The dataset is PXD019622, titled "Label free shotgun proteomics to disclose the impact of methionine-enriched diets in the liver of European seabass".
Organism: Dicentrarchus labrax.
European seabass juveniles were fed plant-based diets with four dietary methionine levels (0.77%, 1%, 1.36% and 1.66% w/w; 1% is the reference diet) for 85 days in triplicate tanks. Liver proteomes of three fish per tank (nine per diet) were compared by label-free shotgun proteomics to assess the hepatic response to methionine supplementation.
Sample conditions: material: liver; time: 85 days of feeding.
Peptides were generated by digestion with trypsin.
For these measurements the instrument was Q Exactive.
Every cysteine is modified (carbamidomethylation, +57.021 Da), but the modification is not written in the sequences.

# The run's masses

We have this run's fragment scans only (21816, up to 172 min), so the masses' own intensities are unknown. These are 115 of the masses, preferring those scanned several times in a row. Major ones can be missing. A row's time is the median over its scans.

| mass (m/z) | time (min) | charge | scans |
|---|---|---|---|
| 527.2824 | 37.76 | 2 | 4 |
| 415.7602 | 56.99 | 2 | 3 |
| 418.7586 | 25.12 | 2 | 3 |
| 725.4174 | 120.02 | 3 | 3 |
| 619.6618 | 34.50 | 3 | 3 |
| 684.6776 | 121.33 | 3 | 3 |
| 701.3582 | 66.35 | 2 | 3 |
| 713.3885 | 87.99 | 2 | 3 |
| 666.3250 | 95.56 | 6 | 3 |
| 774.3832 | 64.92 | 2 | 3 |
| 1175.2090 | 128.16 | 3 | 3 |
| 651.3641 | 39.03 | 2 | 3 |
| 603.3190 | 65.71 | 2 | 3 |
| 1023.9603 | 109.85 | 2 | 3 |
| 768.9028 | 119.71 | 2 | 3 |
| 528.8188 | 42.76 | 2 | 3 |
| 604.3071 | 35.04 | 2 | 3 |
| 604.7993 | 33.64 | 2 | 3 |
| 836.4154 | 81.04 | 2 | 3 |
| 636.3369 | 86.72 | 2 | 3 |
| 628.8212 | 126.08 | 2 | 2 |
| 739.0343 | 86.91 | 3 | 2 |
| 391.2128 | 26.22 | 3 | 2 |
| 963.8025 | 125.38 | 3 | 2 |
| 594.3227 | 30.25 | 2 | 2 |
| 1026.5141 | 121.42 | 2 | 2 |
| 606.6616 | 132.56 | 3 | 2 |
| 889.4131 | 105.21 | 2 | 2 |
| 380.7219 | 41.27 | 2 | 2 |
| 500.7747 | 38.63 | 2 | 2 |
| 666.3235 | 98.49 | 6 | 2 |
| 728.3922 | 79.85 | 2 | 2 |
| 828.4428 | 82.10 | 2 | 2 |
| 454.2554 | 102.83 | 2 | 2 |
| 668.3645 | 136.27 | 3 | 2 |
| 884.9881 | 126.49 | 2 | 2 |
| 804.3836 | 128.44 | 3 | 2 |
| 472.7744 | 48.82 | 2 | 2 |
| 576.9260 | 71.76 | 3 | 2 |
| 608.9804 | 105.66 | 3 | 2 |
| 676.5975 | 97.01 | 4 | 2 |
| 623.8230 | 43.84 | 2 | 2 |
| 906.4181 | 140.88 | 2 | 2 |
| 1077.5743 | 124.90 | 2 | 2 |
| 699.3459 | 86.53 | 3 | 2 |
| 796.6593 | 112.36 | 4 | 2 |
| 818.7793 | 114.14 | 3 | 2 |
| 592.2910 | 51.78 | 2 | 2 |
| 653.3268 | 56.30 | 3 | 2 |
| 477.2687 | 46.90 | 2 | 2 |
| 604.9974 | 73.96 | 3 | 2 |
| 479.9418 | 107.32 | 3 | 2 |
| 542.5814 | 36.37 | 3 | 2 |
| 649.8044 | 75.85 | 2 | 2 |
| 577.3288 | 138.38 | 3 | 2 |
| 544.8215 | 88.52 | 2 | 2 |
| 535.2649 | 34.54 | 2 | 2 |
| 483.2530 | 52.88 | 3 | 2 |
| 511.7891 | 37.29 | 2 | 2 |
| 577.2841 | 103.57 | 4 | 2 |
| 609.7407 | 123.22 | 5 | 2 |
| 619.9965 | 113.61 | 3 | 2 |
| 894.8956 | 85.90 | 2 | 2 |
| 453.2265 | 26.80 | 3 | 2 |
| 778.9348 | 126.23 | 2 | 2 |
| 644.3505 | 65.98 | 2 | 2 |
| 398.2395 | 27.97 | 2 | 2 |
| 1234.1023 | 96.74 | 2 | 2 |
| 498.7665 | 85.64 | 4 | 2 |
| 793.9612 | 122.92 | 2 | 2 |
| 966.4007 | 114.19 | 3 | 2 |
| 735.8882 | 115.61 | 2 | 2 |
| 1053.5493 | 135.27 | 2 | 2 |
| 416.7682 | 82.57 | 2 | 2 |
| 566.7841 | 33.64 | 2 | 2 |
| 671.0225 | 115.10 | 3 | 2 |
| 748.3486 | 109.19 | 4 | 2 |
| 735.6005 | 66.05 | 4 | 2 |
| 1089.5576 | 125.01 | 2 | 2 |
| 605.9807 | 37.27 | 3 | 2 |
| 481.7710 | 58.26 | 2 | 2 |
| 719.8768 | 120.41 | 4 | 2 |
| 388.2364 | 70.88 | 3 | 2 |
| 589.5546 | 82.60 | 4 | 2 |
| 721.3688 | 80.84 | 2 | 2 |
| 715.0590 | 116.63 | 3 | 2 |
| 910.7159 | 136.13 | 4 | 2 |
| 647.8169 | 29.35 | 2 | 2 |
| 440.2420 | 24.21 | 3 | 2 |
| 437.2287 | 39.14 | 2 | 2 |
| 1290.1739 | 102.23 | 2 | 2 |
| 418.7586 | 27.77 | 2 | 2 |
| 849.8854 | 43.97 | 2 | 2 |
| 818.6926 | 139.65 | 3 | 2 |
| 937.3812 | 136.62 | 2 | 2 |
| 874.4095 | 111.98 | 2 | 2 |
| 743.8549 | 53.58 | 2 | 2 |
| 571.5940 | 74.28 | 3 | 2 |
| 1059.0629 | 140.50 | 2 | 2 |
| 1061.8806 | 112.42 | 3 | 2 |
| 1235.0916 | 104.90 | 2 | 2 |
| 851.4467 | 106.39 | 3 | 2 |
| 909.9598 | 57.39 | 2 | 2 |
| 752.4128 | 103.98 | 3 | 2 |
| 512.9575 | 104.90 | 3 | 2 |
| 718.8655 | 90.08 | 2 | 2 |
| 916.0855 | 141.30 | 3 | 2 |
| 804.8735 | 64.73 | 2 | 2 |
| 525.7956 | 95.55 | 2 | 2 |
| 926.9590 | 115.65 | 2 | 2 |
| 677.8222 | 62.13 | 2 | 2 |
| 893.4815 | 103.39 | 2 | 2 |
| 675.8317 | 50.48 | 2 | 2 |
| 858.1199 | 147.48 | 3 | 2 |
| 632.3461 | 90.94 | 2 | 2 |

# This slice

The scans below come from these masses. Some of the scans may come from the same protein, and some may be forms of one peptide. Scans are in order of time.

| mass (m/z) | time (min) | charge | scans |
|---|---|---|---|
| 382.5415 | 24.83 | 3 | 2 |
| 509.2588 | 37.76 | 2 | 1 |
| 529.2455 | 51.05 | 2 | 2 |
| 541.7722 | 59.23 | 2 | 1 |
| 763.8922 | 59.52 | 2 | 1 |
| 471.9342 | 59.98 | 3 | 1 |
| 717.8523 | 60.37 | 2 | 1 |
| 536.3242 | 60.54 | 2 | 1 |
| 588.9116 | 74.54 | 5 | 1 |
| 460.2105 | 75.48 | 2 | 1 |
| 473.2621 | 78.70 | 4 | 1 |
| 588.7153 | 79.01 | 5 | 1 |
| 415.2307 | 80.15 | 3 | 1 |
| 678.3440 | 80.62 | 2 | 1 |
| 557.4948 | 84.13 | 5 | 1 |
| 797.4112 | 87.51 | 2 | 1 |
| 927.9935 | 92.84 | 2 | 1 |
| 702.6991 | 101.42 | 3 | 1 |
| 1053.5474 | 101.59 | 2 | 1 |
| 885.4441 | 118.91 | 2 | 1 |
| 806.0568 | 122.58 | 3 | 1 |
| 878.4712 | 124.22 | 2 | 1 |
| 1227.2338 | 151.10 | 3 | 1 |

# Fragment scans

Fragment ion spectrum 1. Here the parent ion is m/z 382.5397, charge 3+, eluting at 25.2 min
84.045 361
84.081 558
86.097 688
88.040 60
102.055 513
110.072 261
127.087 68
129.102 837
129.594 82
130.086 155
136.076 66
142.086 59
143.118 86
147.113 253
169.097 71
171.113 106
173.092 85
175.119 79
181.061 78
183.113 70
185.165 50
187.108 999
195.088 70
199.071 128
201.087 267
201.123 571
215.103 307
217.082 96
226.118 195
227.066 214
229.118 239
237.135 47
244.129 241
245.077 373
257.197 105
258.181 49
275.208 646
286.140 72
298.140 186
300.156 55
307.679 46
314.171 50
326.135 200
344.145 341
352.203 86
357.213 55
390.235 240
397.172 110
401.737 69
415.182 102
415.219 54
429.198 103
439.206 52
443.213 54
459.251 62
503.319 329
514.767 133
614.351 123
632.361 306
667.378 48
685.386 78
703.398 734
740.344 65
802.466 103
Matches: {"VEDVAELDKK": "99%"}
Interpreted peaks: y3-NH3++ (187.108), y1-H2O+ (129.102), y6+ (703.398), immonium L/I (86.097), y2+ (275.208), a2+ (201.123), immonium K-NH3 (84.081), immonium E (102.055), int(ED) (245.077), immonium E-H2O (84.045), b3+ (344.145), y4+ (503.319), int(DV) (215.103), y5+ (632.361), int(AE) (201.087), y1+ (147.113), int(DK) (244.129), y3+ (390.235), b2+ (229.118), int(ED-H2O) (227.066), b3-H2O+ (326.135), y1-NH3+ (130.086), y9-H2O++ (514.767), y5-H2O+ (614.351), int(VA) (171.113), y2-H2O+ (257.197), int(AELD) (429.198), y7+ (802.466), int(EDVA) (415.182), int(ED-CO) (217.082), y6++ (352.203), int(VA-CO) (143.118), int(AE-CO) (173.092), y2-NH3++ (129.594), y6-H2O+ (685.386), int(DVA) (286.140), y7++ (401.737), y8++ (459.251), immonium D (88.040), int(LDK) (357.213), int(VAE) (300.156), a4+ (415.219), b4+ (443.213), int(AEL) (314.171), y2-NH3+ (258.181), y5-H2O++ (307.679)

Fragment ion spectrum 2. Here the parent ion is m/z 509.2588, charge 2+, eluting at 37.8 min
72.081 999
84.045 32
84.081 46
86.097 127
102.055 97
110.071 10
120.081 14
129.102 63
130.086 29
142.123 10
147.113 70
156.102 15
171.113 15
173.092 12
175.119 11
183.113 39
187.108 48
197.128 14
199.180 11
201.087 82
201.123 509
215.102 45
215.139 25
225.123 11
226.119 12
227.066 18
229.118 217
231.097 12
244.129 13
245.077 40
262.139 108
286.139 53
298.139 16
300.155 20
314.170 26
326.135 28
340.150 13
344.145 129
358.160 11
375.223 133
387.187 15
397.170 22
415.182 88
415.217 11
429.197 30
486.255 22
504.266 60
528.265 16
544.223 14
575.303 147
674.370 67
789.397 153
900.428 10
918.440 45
Against scan 1, this peptide measures about 128.09 Da lighter. Recurring here: that scan's b2+, b3+ and y1+. Moved by the same mass: that scan's y3+ to 262.139 (y2+ here), y4+ to 375.223 (y3+ here), y5+ to 504.266 (y4+ here), y6+ to 575.303 (y5+ here), y7+ to 674.370 (y6+ here).
Matches: {"VEDVAELDK": "99%"}
Interpreted peaks: immonium V (72.081), a2+ (201.123), b2+ (229.118), y7+ (789.397), y5+ (575.303), y3+ (375.223), b3+ (344.145), immonium L/I (86.097), y2+ (262.139), immonium E (102.055), int(EDVA) (415.182), int(AE) (201.087), y1+ (147.113), y6+ (674.370), y1-H2O+ (129.102), y4+ (504.266), int(DVA) (286.139), int(DV-CO) (187.108), immonium K-NH3 (84.081), int(DV) (215.102), y8+ (918.440), int(ED) (245.077), immonium E-H2O (84.045), int(AELD) (429.197), y1-NH3+ (130.086), b3-H2O+ (326.135), int(AEL) (314.170), y4-H2O+ (486.255), int(VAE) (300.155), int(ED-H2O) (227.066), int(VA) (171.113), int(ELD-H2O) (340.150), y2-H2O+ (244.129), int(AE-CO) (173.092), int(ELD) (358.160), y8-H2O+ (900.428)

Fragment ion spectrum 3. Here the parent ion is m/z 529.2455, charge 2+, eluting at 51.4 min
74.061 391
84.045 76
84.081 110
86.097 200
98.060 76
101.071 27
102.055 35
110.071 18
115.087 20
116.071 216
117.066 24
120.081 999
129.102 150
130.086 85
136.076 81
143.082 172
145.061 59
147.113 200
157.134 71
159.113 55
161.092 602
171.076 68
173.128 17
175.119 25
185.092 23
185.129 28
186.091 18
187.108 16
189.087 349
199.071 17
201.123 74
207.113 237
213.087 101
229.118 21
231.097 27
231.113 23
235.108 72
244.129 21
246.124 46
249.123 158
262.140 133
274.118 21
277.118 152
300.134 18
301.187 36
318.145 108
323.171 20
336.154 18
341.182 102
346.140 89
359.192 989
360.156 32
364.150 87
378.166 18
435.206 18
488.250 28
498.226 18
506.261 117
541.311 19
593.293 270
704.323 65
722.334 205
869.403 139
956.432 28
Matches: {"TSFESFPDK": "99%"}
Interpreted peaks: immonium F (120.081), y3+ (359.192), a2+ (161.092), a1+ (74.061), b2+ (189.087), y5+ (593.293), int(SF-CO) (207.113), y6+ (722.334), y1+ (147.113), int(FE-CO) (249.123), int(FE) (277.118), y1-H2O+ (129.102), y7+ (869.403), y2+ (262.140), y4+ (506.261), immonium K-NH3 (84.081), b3-H2O+ (318.145), y3-H2O+ (341.182), int(PD) (213.087), int(SFE-H2O) (346.140), int(SFE) (364.150), y1-NH3+ (130.086), immonium E-H2O (84.045), int(SF) (235.108), b2-H2O+ (171.076), y6-H2O+ (704.323), immonium E (102.055), int(FPD) (360.156), y4-H2O+ (488.250), y8+ (956.432), int(PD-CO) (185.092), y2-H2O+ (244.129), b3+ (336.154), y7++ (435.206)

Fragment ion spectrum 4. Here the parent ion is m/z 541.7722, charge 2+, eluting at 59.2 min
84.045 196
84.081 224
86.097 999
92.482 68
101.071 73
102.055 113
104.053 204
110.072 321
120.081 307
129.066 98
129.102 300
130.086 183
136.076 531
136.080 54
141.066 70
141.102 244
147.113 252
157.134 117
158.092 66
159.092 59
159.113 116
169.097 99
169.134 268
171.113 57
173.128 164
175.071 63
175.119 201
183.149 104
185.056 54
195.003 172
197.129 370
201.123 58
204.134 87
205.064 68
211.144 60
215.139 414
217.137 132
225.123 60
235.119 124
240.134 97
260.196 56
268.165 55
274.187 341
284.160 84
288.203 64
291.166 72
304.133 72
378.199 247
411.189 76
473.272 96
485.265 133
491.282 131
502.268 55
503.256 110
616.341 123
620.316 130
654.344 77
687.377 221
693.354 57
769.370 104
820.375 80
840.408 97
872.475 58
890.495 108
Matches: {"EIADYLSSGK": "99%"}
Interpreted peaks: immonium L/I (86.097), immonium Y (136.076), a2+ (215.139), y1-H2O+ (129.102), y1+ (147.113), y4+ (378.199), immonium K-NH3 (84.081), immonium E-H2O (84.045), y1-NH3+ (130.086), y5+ (491.282), a1+ (102.055), y7+ (769.370), y8+ (840.408), y5-H2O+ (473.272), y2+ (204.134), y6+ (654.344), b4-H2O+ (411.189), y3+ (291.166), b2-H2O+ (225.123)

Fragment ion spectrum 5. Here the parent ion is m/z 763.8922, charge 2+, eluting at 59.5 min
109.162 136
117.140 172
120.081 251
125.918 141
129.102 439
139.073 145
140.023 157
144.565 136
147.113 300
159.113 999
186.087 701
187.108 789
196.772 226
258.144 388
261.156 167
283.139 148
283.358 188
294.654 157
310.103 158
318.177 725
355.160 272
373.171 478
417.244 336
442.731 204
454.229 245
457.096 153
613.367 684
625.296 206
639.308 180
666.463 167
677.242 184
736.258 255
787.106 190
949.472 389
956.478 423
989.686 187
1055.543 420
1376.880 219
Matches: {"SVADVVNNDPVVGNK": "99%"}
Interpreted peaks: a2+ (159.113), b2+ (187.108), y3+ (318.177), y6+ (613.367), b4+ (373.171), y1-H2O+ (129.102), y9+ (956.478), y10+ (1055.543), b3+ (258.144), y4+ (417.244), y1+ (147.113), b4-H2O+ (355.160), b5-H2O+ (454.229), y2+ (261.156)

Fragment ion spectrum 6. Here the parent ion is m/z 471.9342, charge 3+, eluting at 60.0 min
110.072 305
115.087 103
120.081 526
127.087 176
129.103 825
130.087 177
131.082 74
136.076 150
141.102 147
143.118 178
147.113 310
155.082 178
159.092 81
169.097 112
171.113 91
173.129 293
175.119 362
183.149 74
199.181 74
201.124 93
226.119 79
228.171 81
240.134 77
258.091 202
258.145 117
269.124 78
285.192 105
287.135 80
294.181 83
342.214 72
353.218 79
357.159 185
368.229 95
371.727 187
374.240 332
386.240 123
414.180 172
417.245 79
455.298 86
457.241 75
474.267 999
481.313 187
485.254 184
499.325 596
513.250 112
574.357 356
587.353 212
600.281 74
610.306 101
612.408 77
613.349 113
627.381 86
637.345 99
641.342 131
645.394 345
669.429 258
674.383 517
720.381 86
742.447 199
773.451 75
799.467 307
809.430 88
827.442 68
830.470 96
Matches: {"KVPCVGVSIGIER": "99%"}
Interpreted peaks: y4+ (474.267), y6+ (674.383), y1+ (175.119), y5+ (587.353), int(VPC) (357.159), b4+ (485.254), int(PCVG) (414.180), b6+ (641.342), int(SIG) (258.145), a6+ (613.349), int(PCVGV) (513.250), y8+ (830.470), b8-H2O+ (809.430), y5++ (294.181), b2+ (228.171), y2-NH3+ (287.135), y3+ (417.245), int(SIG-H2O) (240.134), y7+ (773.451), y4-NH3+ (457.241), int(PCVGVS) (600.281), b8+ (827.442)

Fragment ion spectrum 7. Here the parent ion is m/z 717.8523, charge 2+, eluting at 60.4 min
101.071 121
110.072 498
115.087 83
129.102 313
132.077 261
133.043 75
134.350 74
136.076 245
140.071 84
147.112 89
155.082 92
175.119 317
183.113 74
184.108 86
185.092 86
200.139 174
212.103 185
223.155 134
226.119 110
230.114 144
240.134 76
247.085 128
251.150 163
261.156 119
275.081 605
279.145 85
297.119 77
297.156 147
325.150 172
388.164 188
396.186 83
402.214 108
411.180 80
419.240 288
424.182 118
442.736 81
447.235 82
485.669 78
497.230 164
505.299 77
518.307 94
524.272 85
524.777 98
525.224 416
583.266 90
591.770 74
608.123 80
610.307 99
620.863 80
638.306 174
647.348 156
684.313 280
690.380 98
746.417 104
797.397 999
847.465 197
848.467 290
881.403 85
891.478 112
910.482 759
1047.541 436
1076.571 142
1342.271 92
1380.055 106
Matches: {"NCLHIITMYNR": "99%"}
Interpreted peaks: y6+ (797.397), y7+ (910.482), b2+ (275.081), immonium H (110.072), y8+ (1047.541), b4+ (525.224), y1+ (175.119), y5+ (684.313), immonium Y (136.076), b3+ (388.164), b5+ (638.306), a4+ (497.230), int(LH) (251.150), int(LH-CO) (223.155), a2+ (247.085), y8++ M+1 (524.777), y4+ (583.266), y8++ (524.272), y7-NH3++ (447.235), int(CLH) (411.180), immonium C(cam) (133.043)

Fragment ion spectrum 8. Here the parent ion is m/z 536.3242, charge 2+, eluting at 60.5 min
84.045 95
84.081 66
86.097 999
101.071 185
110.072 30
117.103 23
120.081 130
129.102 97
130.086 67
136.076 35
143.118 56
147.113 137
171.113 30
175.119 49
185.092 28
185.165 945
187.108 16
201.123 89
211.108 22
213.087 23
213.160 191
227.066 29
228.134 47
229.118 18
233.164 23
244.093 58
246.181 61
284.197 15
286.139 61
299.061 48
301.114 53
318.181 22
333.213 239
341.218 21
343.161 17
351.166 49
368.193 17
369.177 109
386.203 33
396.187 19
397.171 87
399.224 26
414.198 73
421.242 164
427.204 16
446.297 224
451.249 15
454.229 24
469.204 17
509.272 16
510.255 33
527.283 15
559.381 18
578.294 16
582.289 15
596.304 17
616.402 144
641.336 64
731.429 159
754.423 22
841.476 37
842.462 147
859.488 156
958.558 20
Matches: {"LVQDGIISVK": "99%"}
Interpreted peaks: immonium L/I (86.097), a2+ (185.165), y3+ (333.213), y4+ (446.297), b2+ (213.160), immonium Q (101.071), y8-H2O++ (421.242), y7+ (731.429), y8+ (859.488), y8-NH3+ (842.462), y6+ (616.402), y1+ (147.113), y1-H2O+ (129.102), immonium Q-NH3 (84.045), int(IS) (201.123), int(QDGI) (414.198), y1-NH3+ (130.086), immonium K-NH3 (84.081), y2+ (246.181), int(DGI) (286.139), int(QD) (244.093), int(GI-CO) (143.118), int(QDG) (301.114), int(VQ) (228.134), y8-H2O+ (841.476), int(GI) (171.113), int(DGII) (399.224), b3+ (341.218), y9+ (958.558), y5+ (559.381), int(VQD) (343.161), int(SV) (187.108), int(GII) (284.197)

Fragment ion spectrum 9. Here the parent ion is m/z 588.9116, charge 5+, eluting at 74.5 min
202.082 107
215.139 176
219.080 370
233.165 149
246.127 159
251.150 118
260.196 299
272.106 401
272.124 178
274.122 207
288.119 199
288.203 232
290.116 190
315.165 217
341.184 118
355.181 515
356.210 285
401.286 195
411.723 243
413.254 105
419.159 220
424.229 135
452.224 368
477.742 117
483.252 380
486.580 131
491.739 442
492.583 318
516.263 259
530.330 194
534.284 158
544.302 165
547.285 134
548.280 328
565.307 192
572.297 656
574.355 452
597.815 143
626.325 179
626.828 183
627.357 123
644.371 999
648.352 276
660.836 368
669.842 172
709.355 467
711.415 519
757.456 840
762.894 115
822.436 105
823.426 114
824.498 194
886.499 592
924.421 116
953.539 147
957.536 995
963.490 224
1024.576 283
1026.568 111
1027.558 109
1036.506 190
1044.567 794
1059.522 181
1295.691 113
Matches: {"RVNMAHLCIVGSHAVN[+0.9840]GVAEIHSNIIK": "95%"}
Interpreted peaks: b5+ (572.297), y6+ (711.415), b6++ (355.181), b6+ (709.355), y5+ (574.355), b8++ (491.739), b4-H2O+ (483.252), int(IHSN) (452.224), b12-H2O++ (660.836), b9++ (548.280), b13+++ (492.583), y2+ (260.196), y6++ (356.210), y9+ (1024.576), y12++ (648.352), b14+++ (516.263), b7++ (411.723), int(SNI) (315.165), int(LC) (274.122), y7+ (824.498), b11++ M+1 (626.828), b11++ (626.325), int(VN[+0.9840]G) (272.124), b12++ (669.842), a5+ (544.302), int(LC-CO) (246.127), y8+ (953.539), b10++ (597.815), int(HL) (251.150), b15++ (823.426), y12+ (1295.691), int(SN) (202.082), b7+ (822.436)

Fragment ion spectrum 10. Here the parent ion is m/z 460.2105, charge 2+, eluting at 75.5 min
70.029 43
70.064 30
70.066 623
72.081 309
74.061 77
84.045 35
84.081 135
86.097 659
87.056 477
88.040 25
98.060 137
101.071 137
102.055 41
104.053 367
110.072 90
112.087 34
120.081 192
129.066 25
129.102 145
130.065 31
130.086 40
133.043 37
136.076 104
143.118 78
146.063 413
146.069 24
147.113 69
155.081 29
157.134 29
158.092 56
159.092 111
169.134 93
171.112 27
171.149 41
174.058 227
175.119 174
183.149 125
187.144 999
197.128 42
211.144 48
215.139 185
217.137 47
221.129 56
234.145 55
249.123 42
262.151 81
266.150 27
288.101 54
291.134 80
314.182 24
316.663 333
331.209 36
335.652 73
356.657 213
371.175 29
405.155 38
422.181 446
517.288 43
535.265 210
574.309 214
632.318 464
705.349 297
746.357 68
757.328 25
Matches: {"[+42.0106]-MNPLCSR": "99%"}
Interpreted peaks: immonium L/I (86.097), immonium P (70.066), immonium N (87.056), y5+ (632.318), y3+ (422.181), a1+ (146.063), immonium M (104.053), y5++ (316.663), b1+ (174.058), y4+ (535.265), y1+ (175.119), int(PL-CO) (183.149), y2+ (262.151), y6+ (746.357), y1-NH3+ (158.092), b2+ (288.101), int(PL) (211.144), y3-NH3+ (405.155), immonium C(cam) (133.043), immonium R-NH3 (112.087), int(PLC) (371.175)

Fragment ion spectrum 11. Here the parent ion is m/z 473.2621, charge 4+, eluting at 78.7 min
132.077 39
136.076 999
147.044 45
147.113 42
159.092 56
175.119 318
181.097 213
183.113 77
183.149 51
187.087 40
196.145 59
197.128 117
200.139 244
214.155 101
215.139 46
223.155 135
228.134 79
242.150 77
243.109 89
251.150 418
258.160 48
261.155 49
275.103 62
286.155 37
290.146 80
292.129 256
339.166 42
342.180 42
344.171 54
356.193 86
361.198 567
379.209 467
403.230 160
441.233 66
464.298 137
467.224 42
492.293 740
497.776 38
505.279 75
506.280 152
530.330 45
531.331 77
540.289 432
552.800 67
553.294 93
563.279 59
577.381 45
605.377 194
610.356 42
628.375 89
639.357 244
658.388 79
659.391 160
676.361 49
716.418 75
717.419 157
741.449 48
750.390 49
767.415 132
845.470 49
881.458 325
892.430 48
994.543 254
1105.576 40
Matches: {"HLQIIYQINQVHLDR": "99%"}
Interpreted peaks: immonium Y (136.076), b4+ (492.293), b3-H2O+ (361.198), b3+ (379.209), y4+ (540.289), b2+ (251.150), y7+ (881.458), y1+ (175.119), int(YQ) (292.129), y8+ (994.543), int(IN-CO) (200.139), y5+ (639.357), b5+ (605.377), y3+ (403.230), a4+ (464.298), a2+ (223.155), y6+ (767.415), int(LQ-CO) (214.155), y9-NH3++ (553.294), int(NQ) (243.109), int(QIN) (356.193), y2+ (290.146), int(IN) (228.134), int(LQ) (242.150), y9-H2O++ (552.800), y7++ (441.233), y6-NH3+ (750.390), a5+ (577.381), int(NQV) (342.180), y9-NH3+ (1105.576), y8++ (497.776)

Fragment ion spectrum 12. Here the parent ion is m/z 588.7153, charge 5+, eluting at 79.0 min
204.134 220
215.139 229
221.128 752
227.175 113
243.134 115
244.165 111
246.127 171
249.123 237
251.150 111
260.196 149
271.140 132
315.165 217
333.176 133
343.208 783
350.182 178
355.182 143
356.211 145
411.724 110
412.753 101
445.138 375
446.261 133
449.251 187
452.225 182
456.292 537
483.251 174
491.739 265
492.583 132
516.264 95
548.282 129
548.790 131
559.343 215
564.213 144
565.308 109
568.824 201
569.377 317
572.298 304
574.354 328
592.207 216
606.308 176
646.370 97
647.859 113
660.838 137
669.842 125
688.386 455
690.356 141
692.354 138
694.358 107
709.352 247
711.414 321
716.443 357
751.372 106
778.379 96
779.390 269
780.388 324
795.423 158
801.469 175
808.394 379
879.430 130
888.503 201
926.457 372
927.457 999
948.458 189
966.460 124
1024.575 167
Relative to scan 9, this peptide measures about 0.98 Da lighter. Recurring here: scan 9's b12++, b13+++, b14+++, y2+, y5+, y6+, y6++ and y9+. Shifted by that mass, divided by the ion's charge: that scan's y12++ to 647.859.
Matches: {"RVNMAHLCIVGSHAVNGVAEIHSNIIK": "99%"}
Interpreted peaks: y13-H2O++ (688.386), y5+ (574.354), y6+ (711.414), b5+ (572.298), b8++ (491.739), b6+ (709.352), int(SNI) (315.165), int(IHSN) (452.225), b17+++ (606.308), b4-H2O+ (483.251), y9+ (1024.575), y2+ (260.196), y6++ (356.211), b6++ (355.182), b12-H2O++ (660.838), int(VNG) (271.140), b13+++ (492.583), b9++ (548.282), b12++ (669.842), y12++ (647.859), y4++ (244.165), b7++ (411.724), y7++ (412.753), b14+++ (516.264)

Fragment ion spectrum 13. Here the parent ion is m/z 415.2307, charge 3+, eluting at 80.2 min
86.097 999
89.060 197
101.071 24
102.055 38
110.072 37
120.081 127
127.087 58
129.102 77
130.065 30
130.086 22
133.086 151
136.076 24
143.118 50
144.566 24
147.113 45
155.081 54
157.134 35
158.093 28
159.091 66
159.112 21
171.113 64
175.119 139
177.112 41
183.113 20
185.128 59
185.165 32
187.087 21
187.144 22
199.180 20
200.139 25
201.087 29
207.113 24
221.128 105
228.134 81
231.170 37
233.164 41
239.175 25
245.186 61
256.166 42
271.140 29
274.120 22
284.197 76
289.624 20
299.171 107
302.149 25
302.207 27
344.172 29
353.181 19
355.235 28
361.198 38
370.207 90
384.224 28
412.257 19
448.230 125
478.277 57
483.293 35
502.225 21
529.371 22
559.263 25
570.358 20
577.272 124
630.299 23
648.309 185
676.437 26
Matches: {"VQAAIIAESWR": "99%"}
Interpreted peaks: immonium L/I (86.097), y5+ (648.309), y1+ (175.119), y3+ (448.230), y4+ (577.272), b3+ (299.171), b4+ (370.207), b2+ (228.134), immonium W (159.091), int(AI) (185.128), int(AAI) (256.166), immonium E (102.055), y2+ (361.198), b5+ (483.293), int(AI-CO) (157.134), y2-NH3+ (344.172), int(QAA) (271.140), int(AE) (201.087), y1-NH3+ (158.093), int(QAAI) (384.224), a2+ (200.139), y4-H2O+ (559.263), immonium Q (101.071), y5-H2O+ (630.299), int(SW) (274.120), b4-NH3+ (353.181)

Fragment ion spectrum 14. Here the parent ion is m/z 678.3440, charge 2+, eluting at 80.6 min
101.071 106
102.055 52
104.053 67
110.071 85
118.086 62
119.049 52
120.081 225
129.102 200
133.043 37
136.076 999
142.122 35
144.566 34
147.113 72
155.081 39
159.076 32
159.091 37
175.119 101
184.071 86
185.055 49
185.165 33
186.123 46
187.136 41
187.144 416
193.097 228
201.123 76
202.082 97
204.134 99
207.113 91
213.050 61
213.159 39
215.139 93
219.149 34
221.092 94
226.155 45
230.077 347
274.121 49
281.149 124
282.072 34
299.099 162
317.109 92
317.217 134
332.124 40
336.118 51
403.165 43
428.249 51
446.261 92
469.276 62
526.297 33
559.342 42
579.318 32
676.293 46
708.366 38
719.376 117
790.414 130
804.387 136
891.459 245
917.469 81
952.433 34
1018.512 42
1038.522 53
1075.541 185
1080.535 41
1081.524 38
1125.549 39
Matches: {"KPTAAGYDITGYV": "99%"}
Interpreted peaks: immonium Y (136.076), b11+ (1075.541), b8+ (804.387), y2+ (281.149), b9+ (917.469), b5+ (469.276), y1+ (118.086), int(GYD) (336.118), b2+ (226.155), b10+ (1018.512), b6+ (526.297)
Another precursor seems to contribute: NDSFTACIELGK [z=2] - y1+ (147.113), y2+ (204.134), b2+ (230.077), b3+ (317.109), y3+ (317.217), y4+ (446.261), y5+ (559.342), y6+ (719.376), y7+ (790.414), y8+ (891.459), y9+ (1038.522)

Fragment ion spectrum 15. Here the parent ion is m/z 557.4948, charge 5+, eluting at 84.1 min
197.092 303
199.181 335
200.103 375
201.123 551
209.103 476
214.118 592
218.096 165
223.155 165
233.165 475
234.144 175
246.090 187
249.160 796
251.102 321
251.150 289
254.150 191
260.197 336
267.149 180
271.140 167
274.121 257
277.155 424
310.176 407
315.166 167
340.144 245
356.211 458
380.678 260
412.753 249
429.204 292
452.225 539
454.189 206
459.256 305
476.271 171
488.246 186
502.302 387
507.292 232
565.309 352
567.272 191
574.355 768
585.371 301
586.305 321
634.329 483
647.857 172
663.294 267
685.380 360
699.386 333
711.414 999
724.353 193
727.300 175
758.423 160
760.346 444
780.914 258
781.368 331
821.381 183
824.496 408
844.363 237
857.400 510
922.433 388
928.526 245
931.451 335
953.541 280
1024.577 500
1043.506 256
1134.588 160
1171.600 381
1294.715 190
Compared with scan 12, the neutral mass is about 156.10 Da lighter. Shared peaks include scan 12's y2+, y5+, y6+, y6++, y7++, y9+ and y12++.
Matches: {"VNMAHLCIVGSHAVNGVAEIHSNIIK": "90%"}
Interpreted peaks: y6+ (711.414), y5+ (574.355), b2+ (214.118), int(IHSN) (452.225), y9+ (1024.577), y6++ (356.211), y7+ (824.496), b8-NH3+ (922.433), y2+ (260.197), b2-NH3+ (197.092), y8+ (953.541), y7++ (412.753), int(MAH) (340.144), int(NMAH) (454.189), y12+ (1294.715), y12++ (647.857), int(VNG) (271.140), int(SNI) (315.166)

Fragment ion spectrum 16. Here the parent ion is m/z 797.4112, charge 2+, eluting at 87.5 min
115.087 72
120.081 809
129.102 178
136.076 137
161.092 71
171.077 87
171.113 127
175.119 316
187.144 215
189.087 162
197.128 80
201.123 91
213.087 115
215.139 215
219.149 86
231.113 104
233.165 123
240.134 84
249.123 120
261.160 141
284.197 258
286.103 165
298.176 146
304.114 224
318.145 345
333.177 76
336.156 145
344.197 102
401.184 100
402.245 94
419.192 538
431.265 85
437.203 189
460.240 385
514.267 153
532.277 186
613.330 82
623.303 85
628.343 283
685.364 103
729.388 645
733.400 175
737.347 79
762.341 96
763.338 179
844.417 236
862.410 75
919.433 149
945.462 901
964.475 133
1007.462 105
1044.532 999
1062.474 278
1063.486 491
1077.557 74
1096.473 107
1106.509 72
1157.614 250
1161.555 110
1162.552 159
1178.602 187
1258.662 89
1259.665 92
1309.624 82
Matches: {"TSFTIVTDTPENLR": "99%"}
Interpreted peaks: y9+ (1044.532), y8+ (945.462), immonium F (120.081), y6+ (729.388), b4-H2O+ (419.192), b3-H2O+ (318.145), y1+ (175.119), y5+ (628.343), y10+ (1157.614), y7+ (844.417), int(TI-CO) (187.144), int(TI) (215.139), b4+ (437.203), b5-H2O+ (532.277), b2+ (189.087), y4-NH3+ (514.267), b3+ (336.156), int(FT) (249.123), int(FT-H2O) (231.113), y3+ (402.245), y11+ M+1 (1259.665), int(VT) (201.123), y11+ (1258.662), b2-H2O+ (171.077), int(TI-H2O) (197.128), a2+ (161.092)

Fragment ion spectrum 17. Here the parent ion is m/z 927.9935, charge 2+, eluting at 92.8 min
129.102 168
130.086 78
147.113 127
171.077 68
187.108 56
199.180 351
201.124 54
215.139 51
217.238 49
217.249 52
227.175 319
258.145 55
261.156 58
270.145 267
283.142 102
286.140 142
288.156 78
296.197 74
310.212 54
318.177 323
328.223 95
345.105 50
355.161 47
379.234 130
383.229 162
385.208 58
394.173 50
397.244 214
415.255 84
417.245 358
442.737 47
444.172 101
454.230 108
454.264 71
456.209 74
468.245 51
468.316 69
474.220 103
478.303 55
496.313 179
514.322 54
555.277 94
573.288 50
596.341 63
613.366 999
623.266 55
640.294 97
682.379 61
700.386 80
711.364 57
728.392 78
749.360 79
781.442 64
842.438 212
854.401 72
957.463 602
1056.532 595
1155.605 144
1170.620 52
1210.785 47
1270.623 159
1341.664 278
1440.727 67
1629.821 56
Against scan 5, this peptide measures about 328.20 Da heavier. The peaks in common include scan 5's y1+, y2+, y3+, y4+ and y6+.
Matches: {"LITSVADVVN[+0.9840]NDPVVGNK": "95%"}
Interpreted peaks: y6+ (613.366), y9+ (957.463), y10+ (1056.532), y4+ (417.245), a2+ (199.180), y3+ (318.177), b2+ (227.175), y13+ (1341.664), int(TSV-H2O) (270.145), b4-H2O+ (397.244), y8+ (842.438), b5-H2O+ (496.313), y1-H2O+ (129.102), y12+ (1270.623), y11+ (1155.605), int(VAD) (286.140), y1+ (147.113), int(VN[+0.9840]ND) (444.172), b3+ (328.223), b4+ (415.255), b7+ (700.386), int(TSV) (288.156), y1-NH3+ (130.086), y7+ (728.392), int(PVV) (296.197), y14+ (1440.727), b8-H2O+ (781.442), y6-NH3+ (596.341), b7-H2O+ (682.379), y2+ (261.156), int(VADV) (385.208), y7-NH3+ (711.364), int(SV) (187.108), int(SVA) (258.145), b3-H2O+ (310.212), b5+ (514.322), int(IT) (215.139), int(N[+0.9840]ND) (345.105)

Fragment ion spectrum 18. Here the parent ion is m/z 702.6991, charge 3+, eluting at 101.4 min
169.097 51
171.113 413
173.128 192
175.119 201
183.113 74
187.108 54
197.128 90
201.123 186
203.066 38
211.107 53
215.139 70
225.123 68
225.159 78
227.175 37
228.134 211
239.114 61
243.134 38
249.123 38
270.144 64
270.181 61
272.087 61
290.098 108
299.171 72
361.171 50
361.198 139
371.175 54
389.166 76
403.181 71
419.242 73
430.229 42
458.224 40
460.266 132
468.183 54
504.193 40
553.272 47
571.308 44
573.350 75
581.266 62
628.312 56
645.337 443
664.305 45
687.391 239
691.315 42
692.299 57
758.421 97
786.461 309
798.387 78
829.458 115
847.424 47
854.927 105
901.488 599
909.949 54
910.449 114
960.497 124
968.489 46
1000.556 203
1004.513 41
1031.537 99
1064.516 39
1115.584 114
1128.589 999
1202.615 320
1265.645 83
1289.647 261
Matches: {"VAVQLNDTHPAMAIPELMR": "99%"}
Interpreted peaks: y10+ (1128.589), y5+ (645.337), b2+ (171.113), y1+ (175.119), y8+ (960.497), y7+ (829.458), y16-NH3++ (910.449), y15++ (854.927), y9+ (1031.537), y6+ (758.421), y11+ (1265.645), y14++ (798.387), y3+ (419.242), int(AVQ) (299.171), b3+ (270.181), y5-NH3+ (628.312), y16-H2O++ (909.949), int(PAMA) (371.175), int(NDTH) (468.183), y17++ (968.489)

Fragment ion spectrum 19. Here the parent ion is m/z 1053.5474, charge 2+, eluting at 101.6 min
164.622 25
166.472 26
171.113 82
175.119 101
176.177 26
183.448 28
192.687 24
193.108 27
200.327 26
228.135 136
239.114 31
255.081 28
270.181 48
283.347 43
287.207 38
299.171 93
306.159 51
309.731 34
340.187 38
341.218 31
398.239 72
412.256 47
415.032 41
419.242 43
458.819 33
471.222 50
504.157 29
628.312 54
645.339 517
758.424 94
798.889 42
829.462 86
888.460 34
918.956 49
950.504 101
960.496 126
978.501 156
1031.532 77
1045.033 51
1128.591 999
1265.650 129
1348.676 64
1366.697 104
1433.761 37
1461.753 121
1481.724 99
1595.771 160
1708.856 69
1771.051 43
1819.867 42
The same neutral mass as scan 18, in a different charge state and at about the same time. The peaks in common include that scan's y3+, y5+, y6+, y7+, y8+, y9+, y10+ and y11+.
Matches: {"VAVQLNDTHPAMAIPELMR": "99%"}
Interpreted peaks: y10+ (1128.591), y5+ (645.339), y14+ (1595.771), b9+ (978.501), int(VQ) (228.135), y11+ (1265.650), y8+ (960.496), b14+ (1461.753), y12+ (1366.697), y1+ (175.119), a9+ (950.504), y13+ (1481.724), y6+ (758.424), int(AVQ) (299.171), y7+ (829.462), b2+ (171.113), y9+ (1031.532), b4+ (398.239), y15+ (1708.856), b13+ (1348.676), y5-NH3+ (628.312), prec-NH3++ (1045.033), y2+ (306.159), int(QLND) (471.222), y16++ (918.956), b3+ (270.181), int(AVQL) (412.256), y3+ (419.242), int(IPE) (340.187), a14+ (1433.761), int(TH) (239.114), int(VQL) (341.218)

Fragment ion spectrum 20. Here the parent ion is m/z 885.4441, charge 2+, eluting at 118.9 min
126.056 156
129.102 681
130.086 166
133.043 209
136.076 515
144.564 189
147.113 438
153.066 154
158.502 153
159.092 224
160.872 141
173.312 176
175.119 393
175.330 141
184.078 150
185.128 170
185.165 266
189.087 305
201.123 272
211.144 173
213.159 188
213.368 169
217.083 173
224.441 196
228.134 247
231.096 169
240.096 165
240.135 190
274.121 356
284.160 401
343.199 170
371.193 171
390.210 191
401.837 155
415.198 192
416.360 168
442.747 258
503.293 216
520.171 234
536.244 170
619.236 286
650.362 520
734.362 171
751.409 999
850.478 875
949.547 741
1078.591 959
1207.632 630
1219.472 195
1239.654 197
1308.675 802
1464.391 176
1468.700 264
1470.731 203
Matches: {"STLCTEEVVTFLNTR": "99%"}
Interpreted peaks: y6+ (751.409), y9+ (1078.591), y7+ (850.478), y11+ (1308.675), y8+ (949.547), y10+ (1207.632), y5+ (650.362), b3-H2O+ (284.160), y1+ (175.119), int(LC) (274.121), b2+ (189.087), int(VT) (201.123), y12+ (1468.700), int(LN) (228.134), int(CTEE) (520.171), y4+ (503.293), immonium C(cam) (133.043), y3+ (390.210), int(TE) (231.096)

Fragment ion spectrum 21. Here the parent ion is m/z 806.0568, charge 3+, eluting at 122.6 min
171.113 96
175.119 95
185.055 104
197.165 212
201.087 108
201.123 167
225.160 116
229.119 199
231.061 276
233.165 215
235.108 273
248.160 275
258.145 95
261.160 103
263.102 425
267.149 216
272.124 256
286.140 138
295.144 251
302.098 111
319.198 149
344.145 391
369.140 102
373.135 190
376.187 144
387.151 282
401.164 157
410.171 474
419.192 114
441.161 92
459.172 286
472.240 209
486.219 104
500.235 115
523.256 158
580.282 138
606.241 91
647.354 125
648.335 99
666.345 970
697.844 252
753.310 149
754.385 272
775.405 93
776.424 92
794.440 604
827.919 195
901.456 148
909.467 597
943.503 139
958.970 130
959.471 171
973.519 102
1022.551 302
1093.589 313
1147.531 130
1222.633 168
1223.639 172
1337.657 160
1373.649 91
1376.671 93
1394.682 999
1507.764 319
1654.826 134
Matches: {"GVDDLDFFIGDEAIDKPSYATK": "99%"}
Interpreted peaks: y13+ (1394.682), y6+ (666.345), y7+ (794.440), y8+ (909.467), int(DFF) (410.171), int(DF) (263.102), int(DDL) (344.145), y14+ (1507.764), y10+ (1093.589), y9+ (1022.551), int(DDLD) (459.172), b4+ (387.151), int(DD) (231.061), y2+ (248.160), int(YA) (235.108), y14++ (754.385), b3+ (272.124), y13++ (697.844), int(FF) (295.144), int(FF-CO) (267.149), int(FI-CO) (233.165), a5+ (472.240), int(DL) (229.119), y15++ (827.919), int(GDEA) (373.135), y11+ M+1 (1223.639), y17++ M+1 (959.471), y11+ (1222.633), int(DL-CO) (201.123), y12+ (1337.657), int(LDFF) (523.256), y3+ (319.198), y16++ (901.456), int(LDF) (376.187), int(IGD) (286.140), y15+ (1654.826), y17++ (958.970), b5+ (500.235), int(PSYA) (419.192), int(GDE) (302.098), int(EA) (201.087), int(FI) (261.160), b4-H2O+ (369.140), y6-H2O+ (648.335), int(IG) (171.113), y13-H2O+ (1376.671), y7-H2O+ (776.424)

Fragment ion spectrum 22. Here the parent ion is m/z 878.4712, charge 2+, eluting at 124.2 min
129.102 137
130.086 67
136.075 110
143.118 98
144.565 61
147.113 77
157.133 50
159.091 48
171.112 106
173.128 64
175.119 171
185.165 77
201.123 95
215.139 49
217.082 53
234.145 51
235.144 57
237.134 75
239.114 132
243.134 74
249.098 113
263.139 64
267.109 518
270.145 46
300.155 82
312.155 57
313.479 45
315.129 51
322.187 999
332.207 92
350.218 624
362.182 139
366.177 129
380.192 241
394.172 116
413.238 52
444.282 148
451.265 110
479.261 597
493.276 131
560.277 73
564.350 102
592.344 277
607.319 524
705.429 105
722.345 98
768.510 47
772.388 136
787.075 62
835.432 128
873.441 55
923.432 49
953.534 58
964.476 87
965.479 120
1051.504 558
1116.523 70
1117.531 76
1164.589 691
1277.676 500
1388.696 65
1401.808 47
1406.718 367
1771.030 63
Matches: {"IVHEILSELDLGDFR": "99%"}
Interpreted peaks: y2+ (322.187), y10+ (1164.589), b3+ (350.218), b4+ (479.261), y9+ (1051.504), y5+ (607.319), int(HE) (267.109), y11+ (1277.676), y12+ (1406.718), b5+ (592.344), int(HEI) (380.192), y1+ (175.119), int(HEI-H2O) (362.182), y13++ (772.388), int(HE-CO) (239.114), int(HEIL) (493.276), int(VHE) (366.177), y7+ (835.432), int(HE-H2O) (249.098), a4+ (451.265), int(LG) (171.112), b6+ (705.429), a5+ (564.350), y6+ (722.345), int(LG-CO) (143.118), int(LS) (201.123), b3-H2O+ (332.207), y8+ (964.476), a2+ (185.165), int(VH) (237.134), int(EI) (243.134), y12-H2O+ (1388.696), int(LS-CO) (173.128), int(SE) (217.082), int(EI-CO) (215.139)

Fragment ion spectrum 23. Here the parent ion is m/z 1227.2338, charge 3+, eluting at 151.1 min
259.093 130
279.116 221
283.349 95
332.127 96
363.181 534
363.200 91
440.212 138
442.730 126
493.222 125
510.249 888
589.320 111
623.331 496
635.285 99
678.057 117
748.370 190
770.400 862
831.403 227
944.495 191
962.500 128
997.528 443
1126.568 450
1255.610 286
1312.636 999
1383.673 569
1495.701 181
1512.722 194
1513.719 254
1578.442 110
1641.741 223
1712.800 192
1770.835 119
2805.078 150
Matches: {"FMLN[+0.9840]GALTIGTMDGANVEMAEEAGEENLFIFGMR": "85%"}
Interpreted peaks: y11+ (1312.636), y4+ (510.249), y6+ (770.400), y12+ (1383.673), y3+ (363.181), y5+ (623.331), y9+ (1126.568), y8+ (997.528), y10+ (1255.610), y13+ M+1 (1513.719), b8-H2O+ (831.403), b2+ (279.116), y13+ (1512.722), y15+ (1712.800), b9-H2O+ (944.495), b7+ (748.370), int(EE) (259.093), b9+ (962.500), y4-NH3+ (493.222), b6+ (635.285), int(EMA) (332.127)

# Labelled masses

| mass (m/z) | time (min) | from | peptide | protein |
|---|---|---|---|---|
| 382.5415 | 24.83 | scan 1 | VEDVAELDKK | pygl |
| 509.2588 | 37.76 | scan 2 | VEDVAELDK | pygl |
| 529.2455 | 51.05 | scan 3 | TSFESFPDK | pygl |
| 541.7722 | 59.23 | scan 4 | EIADYLSSGK | ist1 |
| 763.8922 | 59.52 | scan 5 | SVADVVNNDPVVGNK | pygl |
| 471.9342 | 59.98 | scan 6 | KVPCVGVSIGIER | hars |
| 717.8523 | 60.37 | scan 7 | NCLHIITMYNR | pygl |
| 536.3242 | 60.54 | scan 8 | LVQDGIISVK | cryl1 |
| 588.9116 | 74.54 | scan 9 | RVNMAHLCIVGSHAVN[+0.9840]GVAEIHSNIIK | pygl |
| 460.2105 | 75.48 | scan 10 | [+42.0106]-MNPLCSR | lasp1 |
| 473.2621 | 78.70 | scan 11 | HLQIIYQINQVHLDR | pygl |
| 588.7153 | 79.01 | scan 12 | RVNMAHLCIVGSHAVNGVAEIHSNIIK | pygl |
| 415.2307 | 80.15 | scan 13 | VQAAIIAESWR | cryl1 |
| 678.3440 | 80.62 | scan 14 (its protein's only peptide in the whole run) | KPTAAGYDITGYV | cldn2 (rests on one peptide) |
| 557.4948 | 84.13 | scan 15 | VNMAHLCIVGSHAVNGVAEIHSNIIK | pygl |
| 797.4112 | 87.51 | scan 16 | TSFTIVTDTPENLR | a variant or close relative of lasp1 |
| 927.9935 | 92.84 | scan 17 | LITSVADVVN[+0.9840]NDPVVGNK | pygl |
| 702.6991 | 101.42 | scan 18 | VAVQLNDTHPAMAIPELMR | pygl |
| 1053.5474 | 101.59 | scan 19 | VAVQLNDTHPAMAIPELMR | pygl |
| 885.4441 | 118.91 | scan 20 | STLCTEEVVTFLNTR | faf2 |
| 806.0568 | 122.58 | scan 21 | GVDDLDFFIGDEAIDKPSYATK | a variant or close relative of Actin-related protein 3 (A0A8C4HAY6) |
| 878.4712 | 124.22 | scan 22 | IVHEILSELDLGDFR | hars |
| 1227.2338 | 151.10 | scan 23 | FMLN[+0.9840]GALTIGTMDGANVEMAEEAGEENLFIFGMR | pygl |

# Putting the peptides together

- Scans 1, 2, 3, 5, 7, 9, 11, 12, 15, 17, 18, 19 and 23: 11 peptides of Alpha-1,4 glucan phosphorylase (pygl, A0A8C4IMS3). These scans cover residues 362-389, 437-451, 476-502, 617-627, 660-677 and 719-762 of its 892 residues.
- Scans 6 and 22: 2 peptides of histidine--tRNA ligase (hars, A0A8C4DQZ0). These scans cover residues 194-208 and 386-398 of its 515 residues.
- Scans 8 and 13: 2 peptides of Crystallin, lambda 1 (cryl1, A0A8C4EZ84). These scans cover residues 198-218 of its 317 residues.
- Scans 10 and 16: 2 peptides of LIM and SH3 domain protein 1 (lasp1, A0A8P4G6J3) or of its close relatives.